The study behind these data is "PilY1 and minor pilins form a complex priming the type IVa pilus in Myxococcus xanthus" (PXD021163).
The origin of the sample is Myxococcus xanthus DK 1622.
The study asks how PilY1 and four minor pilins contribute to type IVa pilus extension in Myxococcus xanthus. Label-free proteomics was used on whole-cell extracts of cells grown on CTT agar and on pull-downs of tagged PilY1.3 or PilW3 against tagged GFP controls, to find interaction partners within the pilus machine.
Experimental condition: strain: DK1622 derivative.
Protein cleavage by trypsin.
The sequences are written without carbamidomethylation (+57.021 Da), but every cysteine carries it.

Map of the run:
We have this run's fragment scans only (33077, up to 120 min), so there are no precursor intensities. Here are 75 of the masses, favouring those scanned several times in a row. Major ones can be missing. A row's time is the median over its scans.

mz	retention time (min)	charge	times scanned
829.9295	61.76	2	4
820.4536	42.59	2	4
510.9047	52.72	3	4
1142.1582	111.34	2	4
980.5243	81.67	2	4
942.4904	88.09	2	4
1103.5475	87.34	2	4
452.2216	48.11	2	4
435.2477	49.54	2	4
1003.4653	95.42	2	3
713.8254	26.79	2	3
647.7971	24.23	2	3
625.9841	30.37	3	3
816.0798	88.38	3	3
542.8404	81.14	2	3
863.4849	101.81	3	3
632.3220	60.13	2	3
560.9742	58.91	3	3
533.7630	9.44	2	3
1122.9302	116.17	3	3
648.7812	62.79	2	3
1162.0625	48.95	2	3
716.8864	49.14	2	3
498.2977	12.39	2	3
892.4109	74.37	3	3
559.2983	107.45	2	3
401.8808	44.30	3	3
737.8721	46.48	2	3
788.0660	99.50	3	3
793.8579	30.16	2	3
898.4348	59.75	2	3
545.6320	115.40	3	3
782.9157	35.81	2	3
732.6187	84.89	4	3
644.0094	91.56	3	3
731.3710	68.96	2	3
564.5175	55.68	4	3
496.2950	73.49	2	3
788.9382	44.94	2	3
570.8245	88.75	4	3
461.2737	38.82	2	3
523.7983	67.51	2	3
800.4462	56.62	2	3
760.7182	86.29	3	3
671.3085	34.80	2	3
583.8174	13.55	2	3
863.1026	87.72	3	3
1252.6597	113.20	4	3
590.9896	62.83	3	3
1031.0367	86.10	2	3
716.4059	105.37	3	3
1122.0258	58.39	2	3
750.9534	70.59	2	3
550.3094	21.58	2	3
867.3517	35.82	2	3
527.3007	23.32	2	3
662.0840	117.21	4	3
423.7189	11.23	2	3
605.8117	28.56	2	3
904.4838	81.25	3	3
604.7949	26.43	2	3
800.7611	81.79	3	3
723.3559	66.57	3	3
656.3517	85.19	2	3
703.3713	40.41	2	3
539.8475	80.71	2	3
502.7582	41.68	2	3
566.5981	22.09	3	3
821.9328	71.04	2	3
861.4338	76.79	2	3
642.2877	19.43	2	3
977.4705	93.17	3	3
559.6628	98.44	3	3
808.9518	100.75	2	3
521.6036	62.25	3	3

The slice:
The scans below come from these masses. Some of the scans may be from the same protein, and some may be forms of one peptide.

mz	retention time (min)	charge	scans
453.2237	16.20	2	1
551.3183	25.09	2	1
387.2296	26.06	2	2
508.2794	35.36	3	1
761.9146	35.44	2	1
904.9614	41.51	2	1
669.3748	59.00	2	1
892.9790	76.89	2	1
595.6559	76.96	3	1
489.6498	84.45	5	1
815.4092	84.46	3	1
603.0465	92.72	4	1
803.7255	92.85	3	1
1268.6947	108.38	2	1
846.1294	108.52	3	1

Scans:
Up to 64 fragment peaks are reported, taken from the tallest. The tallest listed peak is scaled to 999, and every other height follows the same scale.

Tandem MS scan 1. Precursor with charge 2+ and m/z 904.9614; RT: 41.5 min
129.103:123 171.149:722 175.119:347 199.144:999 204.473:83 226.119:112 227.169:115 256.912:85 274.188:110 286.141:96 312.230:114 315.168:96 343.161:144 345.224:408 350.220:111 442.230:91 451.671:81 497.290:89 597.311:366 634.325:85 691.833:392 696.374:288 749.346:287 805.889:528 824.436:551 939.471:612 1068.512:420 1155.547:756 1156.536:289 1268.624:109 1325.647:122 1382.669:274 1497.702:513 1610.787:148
Fragment matches:
y1 +R	175.12
y2 +V	274.19
y3 +A	345.22
y5 +HD	597.31
y6 +V	696.37
y7 +Q	824.44
y8 +D	939.47
y9 +E	1068.51
y10 +S	1155.55
y11 +L	1268.62
y12 +G	1325.65
y13 +G	1382.67
y13++	691.83
y14 +D	1497.70
y14++	749.35
y15 +L	1610.79
y15++	805.89
b2 +VV	199.14
b3 +L	312.23
a2	171.15
LDG internal	286.14
GGLS internal	315.17
DQV internal	343.16
Putative peptide: VVLDGGLSEDQVHDAVR
How sure: 0.99
Other contenders: none found
From: Alkyl hydroperoxide reductase AhpD (ahpD, Q1DC08)

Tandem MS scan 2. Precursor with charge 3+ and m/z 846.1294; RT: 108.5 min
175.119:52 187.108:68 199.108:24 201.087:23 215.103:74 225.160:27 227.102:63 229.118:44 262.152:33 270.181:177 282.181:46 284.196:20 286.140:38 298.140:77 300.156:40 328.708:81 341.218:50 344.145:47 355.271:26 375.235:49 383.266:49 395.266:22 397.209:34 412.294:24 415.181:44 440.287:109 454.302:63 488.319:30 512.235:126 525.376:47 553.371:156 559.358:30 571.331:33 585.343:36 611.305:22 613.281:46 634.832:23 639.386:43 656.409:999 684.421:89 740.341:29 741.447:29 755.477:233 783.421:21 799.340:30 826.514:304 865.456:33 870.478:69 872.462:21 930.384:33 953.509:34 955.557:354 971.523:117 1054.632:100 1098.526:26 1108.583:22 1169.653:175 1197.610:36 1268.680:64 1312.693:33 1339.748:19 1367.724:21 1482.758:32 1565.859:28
Fragment matches:
y1 +R	175.12
y2 +S	262.15
y3 +I	375.24
y4 +I	488.32
y5 +A	559.36
y6 +P	656.41
y6++	328.71
y7 +V	755.48
y8 +A	826.51
y9 +E	955.56
y10 +V	1054.63
y11 +D	1169.65
y13 +AV	1339.75
y15 +PE	1565.86
b3 +AVV	270.18
b4 +L	383.27
b5 +G	440.29
b6 +L	553.37
b9 +MGE	870.48
b10 +T	971.52
b12 +PE	1197.61
b14 +AV	1367.72
b15 +D	1482.76
y6-NH3	639.39
b10-H2O	953.51
a4	355.27
a5	412.29
a6	525.38
precursor++	1268.68
VD-CO internal	187.11
TP internal	199.11
EA internal	201.09
VD internal	215.10
PE internal	227.10
VE internal	229.12
PAI internal	282.18
LGL internal	284.20
AVD internal	286.14
PEA internal	298.14
EAV internal	300.16
DVE internal	344.15
PAII internal	395.27
PEAV internal	397.21
EAVD internal	415.18
PEAVD internal	512.24
PEAVDV internal	611.31
Putative peptide: AVVLGLMGETPEAVDVEAVPAIISR
How sure: 0.99
Other contenders: none found
From: L-serine dehydratase (sdaA, Q1CZ56)

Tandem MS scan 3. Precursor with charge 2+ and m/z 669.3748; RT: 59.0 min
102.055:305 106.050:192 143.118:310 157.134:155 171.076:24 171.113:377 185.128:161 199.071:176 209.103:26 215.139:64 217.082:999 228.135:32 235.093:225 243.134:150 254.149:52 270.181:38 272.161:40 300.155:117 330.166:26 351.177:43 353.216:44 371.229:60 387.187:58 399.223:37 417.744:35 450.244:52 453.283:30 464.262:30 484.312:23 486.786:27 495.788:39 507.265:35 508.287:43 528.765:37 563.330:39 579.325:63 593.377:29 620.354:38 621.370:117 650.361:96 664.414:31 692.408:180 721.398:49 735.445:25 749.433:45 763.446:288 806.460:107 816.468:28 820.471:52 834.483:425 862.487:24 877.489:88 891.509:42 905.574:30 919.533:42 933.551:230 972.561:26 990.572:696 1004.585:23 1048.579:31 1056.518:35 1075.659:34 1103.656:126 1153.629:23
Fragment matches:
y1 +S	106.05
y2 +E	235.09
y12	1153.63
b2 +IA	185.13
b3 +S	272.16
b4 +V	371.23
b5 +I	484.31
b6 +H	621.37
b7 +A	692.41
b8 +A	763.45
b9 +A	834.48
b9++	417.74
b10 +V	933.55
b11 +G	990.57
b11++	495.79
b12 +L	1103.66
y2-H2O	217.08
y3-H2O	330.17
y4-H2O	387.19
y11-H2O	1048.58
b3-H2O	254.15
b4-H2O	353.22
b9-H2O	816.47
b11-H2O	972.56
b11-H2O++	486.79
a2	157.13
a6	593.38
a7	664.41
a8	735.45
a12	1075.66
AV-CO internal	143.12
AV internal	171.11
HA internal	209.10
LE-CO internal	215.14
AVG internal	228.14
LE internal	243.13
VGL internal	270.18
GLE internal	300.16
HAAA internal	351.18
VGLE internal	399.22
imm. E	102.06
Putative peptide: IASVIHAAAVGLES
How sure: 0.99
Other contenders: none found
From: Alkyl hydroperoxide reductase AhpD (ahpD, Q1DC08)

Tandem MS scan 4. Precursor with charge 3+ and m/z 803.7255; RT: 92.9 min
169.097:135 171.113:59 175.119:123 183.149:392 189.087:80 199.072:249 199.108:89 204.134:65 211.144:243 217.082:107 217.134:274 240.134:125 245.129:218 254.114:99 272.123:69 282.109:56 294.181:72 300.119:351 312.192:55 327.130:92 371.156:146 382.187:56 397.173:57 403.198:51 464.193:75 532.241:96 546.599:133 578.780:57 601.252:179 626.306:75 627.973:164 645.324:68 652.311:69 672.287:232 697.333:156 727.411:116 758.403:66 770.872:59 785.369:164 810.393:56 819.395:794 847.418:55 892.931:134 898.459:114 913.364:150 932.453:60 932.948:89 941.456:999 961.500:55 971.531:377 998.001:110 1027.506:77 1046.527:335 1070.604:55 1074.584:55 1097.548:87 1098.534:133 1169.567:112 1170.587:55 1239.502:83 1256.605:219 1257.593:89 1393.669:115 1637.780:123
Fragment matches:
y1 +R	175.12
y3 +CE	464.19
y4 +H	601.25
y5 +A	672.29
y6 +L	785.37
y7 +L	898.46
y8 +E	1027.51
y9 +A	1098.53
y10 +A	1169.57
y11 +S	1256.61
y12 +H	1393.67
y12++	697.33
y13++ +F	770.87
y14 +P	1637.78
y14++	819.40
y15++ +F	892.93
y16++ +P	941.46
y17++ +L	998.00
y18++ +P	1046.53
b2 +DT	217.08
y14-H2O++	810.39
y16-H2O++	932.45
y16-NH3++	932.95
b2-H2O	199.07
b3-H2O	300.12
b4-H2O	397.17
a2	189.09
TP-CO internal	171.11
PL-CO internal	183.15
TP internal	199.11
PL internal	211.14
PF-CO internal	217.13
PF internal	245.13
AAE-H2O internal	254.11
AAE internal	272.12
TPL-H2O internal	294.18
TPL internal	312.19
PFH internal	382.19
PFPFH internal	626.31
Putative peptide: DTTPLPFPFHSAAELLAHCER
How sure: 0.99
Other contenders: none found
From: L-serine dehydratase (sdaA, Q1CZ56)

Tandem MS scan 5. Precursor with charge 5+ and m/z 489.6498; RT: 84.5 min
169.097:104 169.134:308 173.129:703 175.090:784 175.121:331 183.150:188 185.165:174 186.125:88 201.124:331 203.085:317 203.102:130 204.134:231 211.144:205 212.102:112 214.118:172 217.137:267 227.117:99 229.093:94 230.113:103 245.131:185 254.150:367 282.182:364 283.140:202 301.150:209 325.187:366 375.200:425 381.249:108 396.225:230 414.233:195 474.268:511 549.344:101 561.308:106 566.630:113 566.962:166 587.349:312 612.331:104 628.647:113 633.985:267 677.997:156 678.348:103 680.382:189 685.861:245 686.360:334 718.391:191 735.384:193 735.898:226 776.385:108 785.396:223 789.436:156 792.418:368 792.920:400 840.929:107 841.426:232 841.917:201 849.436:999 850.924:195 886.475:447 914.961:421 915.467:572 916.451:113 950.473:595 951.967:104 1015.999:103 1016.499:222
Fragment matches:
y2 +GK	204.13
y10++	685.86
y12++ +NV	792.42
y13++ +N	849.44
y13+++	566.63
y14++ +M	914.96
y15++ +A	950.47
y15+++	633.99
y16++ +M	1016.00
b3 +AAA	214.12
b4 +S	301.15
b5 +L	414.23
y13-NH3++	840.93
b4-H2O	283.14
b5-H2O	396.23
a3	186.13
AAS-H2O internal	212.10
AAS internal	230.11
y13+++ isotope	566.96
y10++ isotope	686.36
y12++ isotope	792.92
y14++ isotope	915.47
y16++ isotope	1016.50
Putative peptide: AAASLMAMNNVYYRFRHMIGK
How sure: 0.99
Other contenders: none found
From: Alkyl hydroperoxide reductase AhpD (ahpD, Q1DC08)

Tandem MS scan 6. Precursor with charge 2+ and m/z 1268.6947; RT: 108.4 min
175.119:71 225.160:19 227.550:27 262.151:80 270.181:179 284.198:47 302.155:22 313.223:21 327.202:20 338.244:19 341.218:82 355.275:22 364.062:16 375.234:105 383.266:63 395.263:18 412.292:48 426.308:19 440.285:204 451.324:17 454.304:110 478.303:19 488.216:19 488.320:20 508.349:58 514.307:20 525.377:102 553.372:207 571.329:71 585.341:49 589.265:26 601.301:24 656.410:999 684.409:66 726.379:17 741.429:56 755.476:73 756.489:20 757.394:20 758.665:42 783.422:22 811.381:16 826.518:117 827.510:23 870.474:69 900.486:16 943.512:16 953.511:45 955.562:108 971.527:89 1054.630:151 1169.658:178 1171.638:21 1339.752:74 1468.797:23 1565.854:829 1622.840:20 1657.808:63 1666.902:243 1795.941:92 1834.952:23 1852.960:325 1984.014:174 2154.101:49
Same neutral mass as scan 2, at another charge and at about the same time. Recurring here: scan 2's y6, y7, y8, y9, y10, y11, y13 and y15.
Fragment matches:
y1 +R	175.12
y2 +S	262.15
y3 +I	375.23
y4 +I	488.32
y6 +PA	656.41
y7 +V	755.48
y8 +A	826.52
y9 +E	955.56
y10 +V	1054.63
y11 +D	1169.66
y13 +AV	1339.75
y14 +E	1468.80
y15 +P	1565.85
y15++	783.42
y16 +T	1666.90
y17 +E	1795.94
y18 +G	1852.96
y19 +M	1984.01
y21 +GL	2154.10
b3 +AVV	270.18
b4 +L	383.27
b5 +G	440.29
b6 +L	553.37
b7 +M	684.41
b8 +G	741.43
b9 +E	870.47
b10 +T	971.53
y14-NH3++	726.38
y18-H2O	1834.95
b10-H2O	953.51
a5	412.29
a6	525.38
LGL internal	284.20
GLM internal	302.16
PAII internal	395.26
Putative peptide: AVVLGLMGETPEAVDVEAVPAIISR
How sure: 0.99
Other contenders: none found
From: L-serine dehydratase (sdaA, Q1CZ56)

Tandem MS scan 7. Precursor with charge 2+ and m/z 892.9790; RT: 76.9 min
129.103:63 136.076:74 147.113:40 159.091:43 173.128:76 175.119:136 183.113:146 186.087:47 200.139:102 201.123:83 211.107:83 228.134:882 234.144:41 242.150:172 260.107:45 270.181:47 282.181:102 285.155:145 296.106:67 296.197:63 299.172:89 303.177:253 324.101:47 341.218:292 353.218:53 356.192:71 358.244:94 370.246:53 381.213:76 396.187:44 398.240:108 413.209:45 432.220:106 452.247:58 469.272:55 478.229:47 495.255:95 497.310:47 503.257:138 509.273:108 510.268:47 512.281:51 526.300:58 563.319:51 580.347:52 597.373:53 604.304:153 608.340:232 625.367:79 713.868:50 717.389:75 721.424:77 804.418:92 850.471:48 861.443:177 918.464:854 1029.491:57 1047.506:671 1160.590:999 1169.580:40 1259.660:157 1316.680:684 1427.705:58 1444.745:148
Fragment matches:
y1 +R	175.12
y2 +Q	303.18
y3 +E	432.22
y4 +A	503.26
y5 +T	604.30
y6 +L	717.39
y7 +S	804.42
y8 +G	861.44
y9 +G	918.46
y10 +E	1047.51
y11 +L	1160.59
y12 +V	1259.66
y13 +G	1316.68
y14 +Q	1444.75
b2 +LN	228.13
b3 +L	341.22
b4 +Q	469.27
b5 +G	526.30
b6 +V	625.37
y10-H2O	1029.49
y14-NH3	1427.71
y14-H2O++	713.87
b2-NH3	211.11
b4-NH3	452.25
b5-NH3	509.27
b6-NH3	608.34
b7-NH3	721.42
b8-NH3	850.47
a2	200.14
a6	597.37
SL-CO internal	173.13
SL-H2O internal	183.11
QG internal	186.09
SL internal	201.12
LQ internal	242.15
GVL internal	270.18
QGV internal	285.16
LQG internal	299.17
NLQ internal	356.19
LQGV internal	398.24
Putative peptide: LNLQGVLEGGSLTAEQR
How sure: 0.99
Other contenders: none found
From: Alkyl hydroperoxide reductase AhpD (ahpD, Q1DC08)

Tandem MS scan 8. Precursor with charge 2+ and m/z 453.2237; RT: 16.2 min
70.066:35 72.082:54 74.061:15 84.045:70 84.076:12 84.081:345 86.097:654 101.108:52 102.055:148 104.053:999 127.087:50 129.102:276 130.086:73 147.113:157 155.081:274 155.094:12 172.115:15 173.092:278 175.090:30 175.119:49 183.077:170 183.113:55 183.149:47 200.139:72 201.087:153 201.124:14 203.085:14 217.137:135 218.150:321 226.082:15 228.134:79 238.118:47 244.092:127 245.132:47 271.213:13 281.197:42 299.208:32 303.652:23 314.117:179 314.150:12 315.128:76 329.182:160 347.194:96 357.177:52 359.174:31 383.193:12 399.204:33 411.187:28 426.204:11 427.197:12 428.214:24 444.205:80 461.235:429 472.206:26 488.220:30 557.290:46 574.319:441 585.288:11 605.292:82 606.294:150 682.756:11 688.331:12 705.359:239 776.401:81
Fragment matches:
y1 +K	147.11
y2 +A	218.15
y3 +E	347.19
y4 +N	461.24
y5 +L	574.32
y6 +M	705.36
y7 +A	776.40
b2 +EA	201.09
y1-H2O	129.10
y1-NH3	130.09
y2-H2O	200.14
y2-NH3	201.12
y3-H2O	329.18
y4-NH3	444.21
y5-NH3	557.29
y6-NH3	688.33
b2-H2O	183.08
b3-H2O	314.12
b4-H2O	427.20
a1	102.06
a2	173.09
AM-CO internal	175.09
AM internal	203.09
ML-CO internal	217.14
NE-H2O internal	226.08
LN internal	228.13
NE internal	244.09
ML internal	245.13
NEA internal	315.13
LNE internal	357.18
MLN internal	359.17
LNEA internal	428.21
MLNE internal	488.22
imm. E-H2O	84.05
imm. K-NH3	84.08
imm. L/I	86.10
imm. K	101.11
imm. M	104.05
Putative peptide: EAMLNEAK
How sure: 0.99
Other contenders: none found
From: Alkyl hydroperoxide reductase AhpD (ahpD, Q1DC08)

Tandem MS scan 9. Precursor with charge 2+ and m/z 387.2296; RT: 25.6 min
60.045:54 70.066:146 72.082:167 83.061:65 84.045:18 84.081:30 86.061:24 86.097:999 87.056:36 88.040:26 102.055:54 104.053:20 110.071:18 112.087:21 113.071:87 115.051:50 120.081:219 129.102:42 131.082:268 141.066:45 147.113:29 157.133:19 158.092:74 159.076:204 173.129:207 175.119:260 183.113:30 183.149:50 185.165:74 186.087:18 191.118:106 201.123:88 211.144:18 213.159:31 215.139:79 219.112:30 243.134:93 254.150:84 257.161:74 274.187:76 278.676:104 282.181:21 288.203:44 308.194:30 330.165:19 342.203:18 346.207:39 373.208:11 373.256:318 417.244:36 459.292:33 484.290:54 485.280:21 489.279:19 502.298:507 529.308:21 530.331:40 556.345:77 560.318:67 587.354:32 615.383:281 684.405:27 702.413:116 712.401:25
Fragment matches:
y1 +R	175.12
y2 +V	274.19
y3 +V	373.26
y4 +E	502.30
y5 +L	615.38
y5++	308.19
y6 +S	702.41
b2 +AS	159.08
y1-NH3	158.09
y2-NH3	257.16
y4-H2O	484.29
y6-H2O	684.41
b2-H2O	141.07
b3-H2O	254.15
a2	131.08
SL-CO internal	173.13
SL-H2O internal	183.11
SL internal	201.12
LE-CO internal	215.14
LE internal	243.13
SLE internal	330.17
LEV internal	342.20
imm. S	60.05
imm. V	72.08
imm. E-H2O	84.05
imm. L/I	86.10
imm. E	102.06
imm. R-NH3	112.09
Putative peptide: ASLEVVR
How sure: 0.99
Other contenders: none found
From: Alkyl hydroperoxide reductase AhpD (ahpD, Q1DC08)

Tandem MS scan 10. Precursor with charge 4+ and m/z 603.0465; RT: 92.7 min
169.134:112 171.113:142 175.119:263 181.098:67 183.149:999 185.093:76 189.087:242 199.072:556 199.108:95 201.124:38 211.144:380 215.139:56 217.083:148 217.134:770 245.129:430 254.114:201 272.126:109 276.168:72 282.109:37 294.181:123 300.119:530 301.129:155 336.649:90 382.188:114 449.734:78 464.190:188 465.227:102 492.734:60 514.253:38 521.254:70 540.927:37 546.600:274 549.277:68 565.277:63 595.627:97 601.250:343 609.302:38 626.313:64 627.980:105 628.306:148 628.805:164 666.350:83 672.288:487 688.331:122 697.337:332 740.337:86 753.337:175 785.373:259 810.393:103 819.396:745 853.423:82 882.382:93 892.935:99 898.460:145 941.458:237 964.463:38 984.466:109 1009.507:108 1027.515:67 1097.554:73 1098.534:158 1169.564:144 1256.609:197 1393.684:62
Same neutral mass as scan 4, at another charge and at about the same time. Shared peaks include that scan's y9, y10, y11, y12, y12++, y14++, y15++ and y16++.
Fragment matches:
y1 +R	175.12
y3 +CE	464.19
y4 +H	601.25
y4++	301.13
y5 +A	672.29
y5++	336.65
y6 +L	785.37
y7 +L	898.46
y7++	449.73
y8 +E	1027.52
y8++	514.25
y9 +A	1098.53
y10 +A	1169.56
y11 +S	1256.61
y11++	628.81
y12 +H	1393.68
y12++	697.34
y12+++	465.23
y14++ +PF	819.40
y14+++	546.60
y15++ +F	892.94
y15+++	595.63
y16++ +P	941.46
y16+++	627.98
b2 +DT	217.08
y12-H2O++	688.33
y14-H2O++	810.39
b2-H2O	199.07
b3-H2O	300.12
a2	189.09
TP-CO internal	171.11
TP-H2O internal	181.10
PL-CO internal	183.15
TP internal	199.11
PL internal	211.14
PF-CO internal	217.13
PF internal	245.13
AAE-H2O internal	254.11
AAE internal	272.13
PFH internal	382.19
PFPFH internal	626.31
Putative peptide: DTTPLPFPFHSAAELLAHCER
How sure: 0.99
Other contenders: none found
From: L-serine dehydratase (sdaA, Q1CZ56)

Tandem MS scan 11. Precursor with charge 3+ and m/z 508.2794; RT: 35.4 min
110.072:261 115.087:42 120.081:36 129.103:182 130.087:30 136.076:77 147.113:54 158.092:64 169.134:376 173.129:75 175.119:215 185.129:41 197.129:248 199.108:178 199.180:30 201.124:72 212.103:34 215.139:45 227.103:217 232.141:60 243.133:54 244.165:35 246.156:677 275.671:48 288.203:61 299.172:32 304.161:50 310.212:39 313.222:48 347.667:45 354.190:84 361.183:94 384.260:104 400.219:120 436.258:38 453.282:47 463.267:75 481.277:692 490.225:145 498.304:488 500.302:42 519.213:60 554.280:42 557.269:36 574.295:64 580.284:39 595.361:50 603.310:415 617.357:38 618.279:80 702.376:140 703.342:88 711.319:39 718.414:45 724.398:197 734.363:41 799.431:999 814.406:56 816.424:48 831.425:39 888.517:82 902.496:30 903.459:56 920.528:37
Fragment matches:
y1 +R	175.12
y2 +A	246.16
y3 +D	361.18
y4 +E	490.23
y5 +I	603.31
y6 +V	702.38
y7 +P	799.43
y7++	400.22
b3 +KAL	313.22
b4 +A	384.26
b5 +N	498.30
b6 +P	595.36
b7 +E	724.40
b9 +PV	920.53
y1-NH3	158.09
b5-NH3	481.28
b7-NH3++	354.19
PV-CO internal	169.13
AL internal	185.13
PV internal	197.13
PE-CO internal	199.11
NP internal	212.10
IE-CO internal	215.14
PE internal	227.10
IE internal	243.13
LAN internal	299.17
PVI internal	310.21
PVIED internal	554.28
Putative peptide: KALANPEPVIEDAR
How sure: 0.99
Other contenders: none found
From: Alkyl hydroperoxide reductase AhpD (ahpD, Q1DC08)
Probable co-eluting peptide: GHGISQMPVVGDDGR, 3+, precursor 508.91. Ions: y2 232.14, y5 519.21, b6 580.28, y6 618.28, b7 711.32, y8 814.41

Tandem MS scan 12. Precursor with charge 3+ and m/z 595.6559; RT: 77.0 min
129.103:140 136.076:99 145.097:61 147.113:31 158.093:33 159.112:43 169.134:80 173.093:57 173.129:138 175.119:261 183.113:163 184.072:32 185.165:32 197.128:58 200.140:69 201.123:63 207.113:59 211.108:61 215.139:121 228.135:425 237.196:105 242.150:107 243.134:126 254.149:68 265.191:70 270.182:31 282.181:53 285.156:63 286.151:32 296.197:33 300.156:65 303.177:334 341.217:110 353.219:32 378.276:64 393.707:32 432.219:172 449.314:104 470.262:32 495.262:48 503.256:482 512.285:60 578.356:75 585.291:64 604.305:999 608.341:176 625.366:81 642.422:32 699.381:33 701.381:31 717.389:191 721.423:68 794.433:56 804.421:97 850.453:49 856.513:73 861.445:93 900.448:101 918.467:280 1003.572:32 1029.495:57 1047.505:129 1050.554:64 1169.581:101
The same neutral mass as scan 7, at another charge and at about the same time. The peaks in common include that scan's y3, y4, y5, y6, y7, y8, y9 and y10.
Fragment matches:
y1 +R	175.12
y2 +Q	303.18
y3 +E	432.22
y4 +A	503.26
y5 +T	604.31
y6 +L	717.39
y7 +S	804.42
y8 +G	861.45
y9 +G	918.47
y10 +E	1047.51
b2 +LN	228.14
b3 +L	341.22
b6 +QGV	625.37
y1-NH3	158.09
y2-NH3	286.15
y6-H2O	699.38
y7-H2O++	393.71
y9-H2O	900.45
y10-H2O	1029.50
b2-NH3	211.11
b6-NH3	608.34
b7-NH3	721.42
b11-H2O	1050.55
a2	200.14
TA-CO internal	145.10
TA internal	173.09
SL-CO internal	173.13
SL-H2O internal	183.11
LT-H2O internal	197.13
SL internal	201.12
LT internal	215.14
LQ internal	242.15
LE internal	243.13
GVL internal	270.18
QGV internal	285.16
LEG internal	300.16
Putative peptide: LNLQGVLEGGSLTAEQR
How sure: 0.99
Other contenders: none found
From: Alkyl hydroperoxide reductase AhpD (ahpD, Q1DC08)

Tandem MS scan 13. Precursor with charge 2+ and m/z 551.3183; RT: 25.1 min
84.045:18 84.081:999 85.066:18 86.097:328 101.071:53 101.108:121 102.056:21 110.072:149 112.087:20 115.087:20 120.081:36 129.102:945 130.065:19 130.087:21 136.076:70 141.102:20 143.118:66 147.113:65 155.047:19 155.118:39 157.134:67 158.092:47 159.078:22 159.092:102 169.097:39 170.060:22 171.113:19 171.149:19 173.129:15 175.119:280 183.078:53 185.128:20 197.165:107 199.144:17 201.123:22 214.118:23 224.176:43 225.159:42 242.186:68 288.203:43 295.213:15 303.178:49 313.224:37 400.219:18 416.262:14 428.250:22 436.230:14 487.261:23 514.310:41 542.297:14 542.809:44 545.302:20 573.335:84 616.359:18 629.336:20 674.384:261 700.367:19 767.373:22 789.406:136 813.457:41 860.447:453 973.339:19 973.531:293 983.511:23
Fragment matches:
y1 +R	175.12
y5	573.34
y6 +T	674.38
y7 +D	789.41
y8 +A	860.45
y9 +L	973.53
b2 +KL	242.19
b3 +A	313.22
b4 +D	428.25
y1-NH3	158.09
y3-NH3	400.22
b2-H2O	224.18
b2-NH3	225.16
b3-H2O	295.21
a1	101.11
imm. E-H2O	84.05
imm. K-NH3	84.08
imm. L/I	86.10
imm. E	102.06
imm. R-NH3	112.09
Putative peptide: KLADTGVLER
How sure: 0.99
Other contenders: none found
From: L-serine dehydratase (sdaA, Q1CZ56)

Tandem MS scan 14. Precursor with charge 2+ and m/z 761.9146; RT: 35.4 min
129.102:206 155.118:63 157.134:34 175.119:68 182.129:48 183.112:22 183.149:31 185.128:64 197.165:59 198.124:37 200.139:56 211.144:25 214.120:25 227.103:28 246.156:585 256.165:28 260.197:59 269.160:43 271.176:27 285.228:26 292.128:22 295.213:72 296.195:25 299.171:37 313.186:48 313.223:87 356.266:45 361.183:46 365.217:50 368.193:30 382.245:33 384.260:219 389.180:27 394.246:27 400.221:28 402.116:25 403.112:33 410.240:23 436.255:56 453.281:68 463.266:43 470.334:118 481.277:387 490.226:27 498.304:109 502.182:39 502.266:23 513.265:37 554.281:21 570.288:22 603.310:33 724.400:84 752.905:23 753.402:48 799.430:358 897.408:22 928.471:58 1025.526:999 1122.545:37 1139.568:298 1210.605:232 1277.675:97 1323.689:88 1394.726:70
Same neutral mass as scan 11, in a different charge state and at about the same time. Shared peaks include scan 11's b7, y1, y2, y3, y4, y5, y7 and y7++.
Fragment matches:
y1 +R	175.12
y2 +A	246.16
y3 +D	361.18
y4 +E	490.23
y5 +I	603.31
y7 +PV	799.43
y7++	400.22
y8 +E	928.47
y9 +P	1025.53
y9++	513.27
y10 +N	1139.57
y10++	570.29
y11 +A	1210.61
y12 +L	1323.69
y13 +A	1394.73
b2 +KA	200.14
b3 +L	313.22
b4 +A	384.26
b5 +N	498.30
b7 +PE	724.40
b12	1277.68
y10-NH3	1122.55
b2-H2O	182.13
b2-NH3	183.11
b3-H2O	295.21
b3-NH3	296.20
b5-NH3	481.28
a3	285.23
a4	356.27
precursor-H2O++	752.91
precursor-NH3++	753.40
AL-CO internal	157.13
AL internal	185.13
PE internal	227.10
ALA internal	256.17
LAN internal	299.17
PVIED internal	554.28
Putative peptide: KALANPEPVIEDAR
How sure: 0.99
Other contenders: none found
From: Alkyl hydroperoxide reductase AhpD (ahpD, Q1DC08)

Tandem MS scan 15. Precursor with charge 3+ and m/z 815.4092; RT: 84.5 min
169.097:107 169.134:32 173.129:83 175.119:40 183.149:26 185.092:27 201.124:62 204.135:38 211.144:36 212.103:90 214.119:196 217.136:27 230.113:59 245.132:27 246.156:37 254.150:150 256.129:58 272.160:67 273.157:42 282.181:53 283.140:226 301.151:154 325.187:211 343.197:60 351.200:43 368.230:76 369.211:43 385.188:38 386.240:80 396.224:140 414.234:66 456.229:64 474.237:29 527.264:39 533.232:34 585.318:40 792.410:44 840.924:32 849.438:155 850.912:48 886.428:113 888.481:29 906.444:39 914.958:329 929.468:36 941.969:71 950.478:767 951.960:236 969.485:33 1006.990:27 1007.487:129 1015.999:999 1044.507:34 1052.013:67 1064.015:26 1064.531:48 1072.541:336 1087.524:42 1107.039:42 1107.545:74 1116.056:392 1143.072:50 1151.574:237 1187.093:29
Same neutral mass as scan 5, at another charge and at about the same time. Recurring here: scan 5's b4, b5, y2, y12++, y13++, y14++, y15++ and y16++.
Fragment matches:
y2 +GK	204.14
y5 +HMI	585.32
y7 +FR	888.48
y12++	792.41
y13++ +N	849.44
y14++ +M	914.96
y15++ +A	950.48
y16++ +M	1016.00
y17++ +L	1072.54
y18++ +S	1116.06
y19++ +A	1151.57
y20++ +A	1187.09
b3 +AAA	214.12
b4 +S	301.15
b5 +L	414.23
y13-NH3++	840.92
y14-NH3++	906.44
y15-NH3++	941.97
y16-NH3++	1007.49
y18-NH3++	1107.55
b4-H2O	283.14
b5-H2O	396.22
b6-H2O	527.26
a4	273.16
a5	386.24
SL-CO internal	173.13
SL internal	201.12
AAS-H2O internal	212.10
LM-CO internal	217.14
AAS internal	230.11
LM internal	245.13
ASL-H2O internal	254.15
ASL internal	272.16
AASL internal	343.20
Putative peptide: AAASLMAMNNVYYRFRHMIGK
How sure: 0.99
Other contenders: none found
From: Alkyl hydroperoxide reductase AhpD (ahpD, Q1DC08)

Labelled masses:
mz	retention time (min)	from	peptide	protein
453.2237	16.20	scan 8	EAMLNEAK	ahpD
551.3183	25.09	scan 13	KLADTGVLER	sdaA
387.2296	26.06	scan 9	ASLEVVR	ahpD
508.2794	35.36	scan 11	KALANPEPVIEDAR	ahpD
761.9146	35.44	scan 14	KALANPEPVIEDAR	ahpD
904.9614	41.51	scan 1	VVLDGGLSEDQVHDAVR	ahpD
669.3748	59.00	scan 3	IASVIHAAAVGLES	ahpD
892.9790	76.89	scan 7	LNLQGVLEGGSLTAEQR	ahpD
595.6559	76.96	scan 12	LNLQGVLEGGSLTAEQR	ahpD
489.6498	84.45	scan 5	AAASLMAMNNVYYRFRHMIGK	ahpD
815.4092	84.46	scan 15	AAASLMAMNNVYYRFRHMIGK	ahpD
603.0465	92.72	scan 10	DTTPLPFPFHSAAELLAHCER	sdaA
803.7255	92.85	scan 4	DTTPLPFPFHSAAELLAHCER	sdaA
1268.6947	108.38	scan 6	AVVLGLMGETPEAVDVEAVPAIISR	sdaA
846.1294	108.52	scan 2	AVVLGLMGETPEAVDVEAVPAIISR	sdaA

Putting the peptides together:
- Scans 1, 3, 5, 7, 8, 9, 11, 12, 14 and 15: 7 peptides of Alkyl hydroperoxide reductase AhpD (ahpD, Q1DC08). These scans cover residues 2-8, 20-36, 54-96 and 144-174 of its 174 residues.
- Scans 2, 4, 6, 10 and 13: 3 peptides of L-serine dehydratase (sdaA, Q1CZ56). These scans cover residues 33-42, 66-90 and 169-189 of its 471 residues.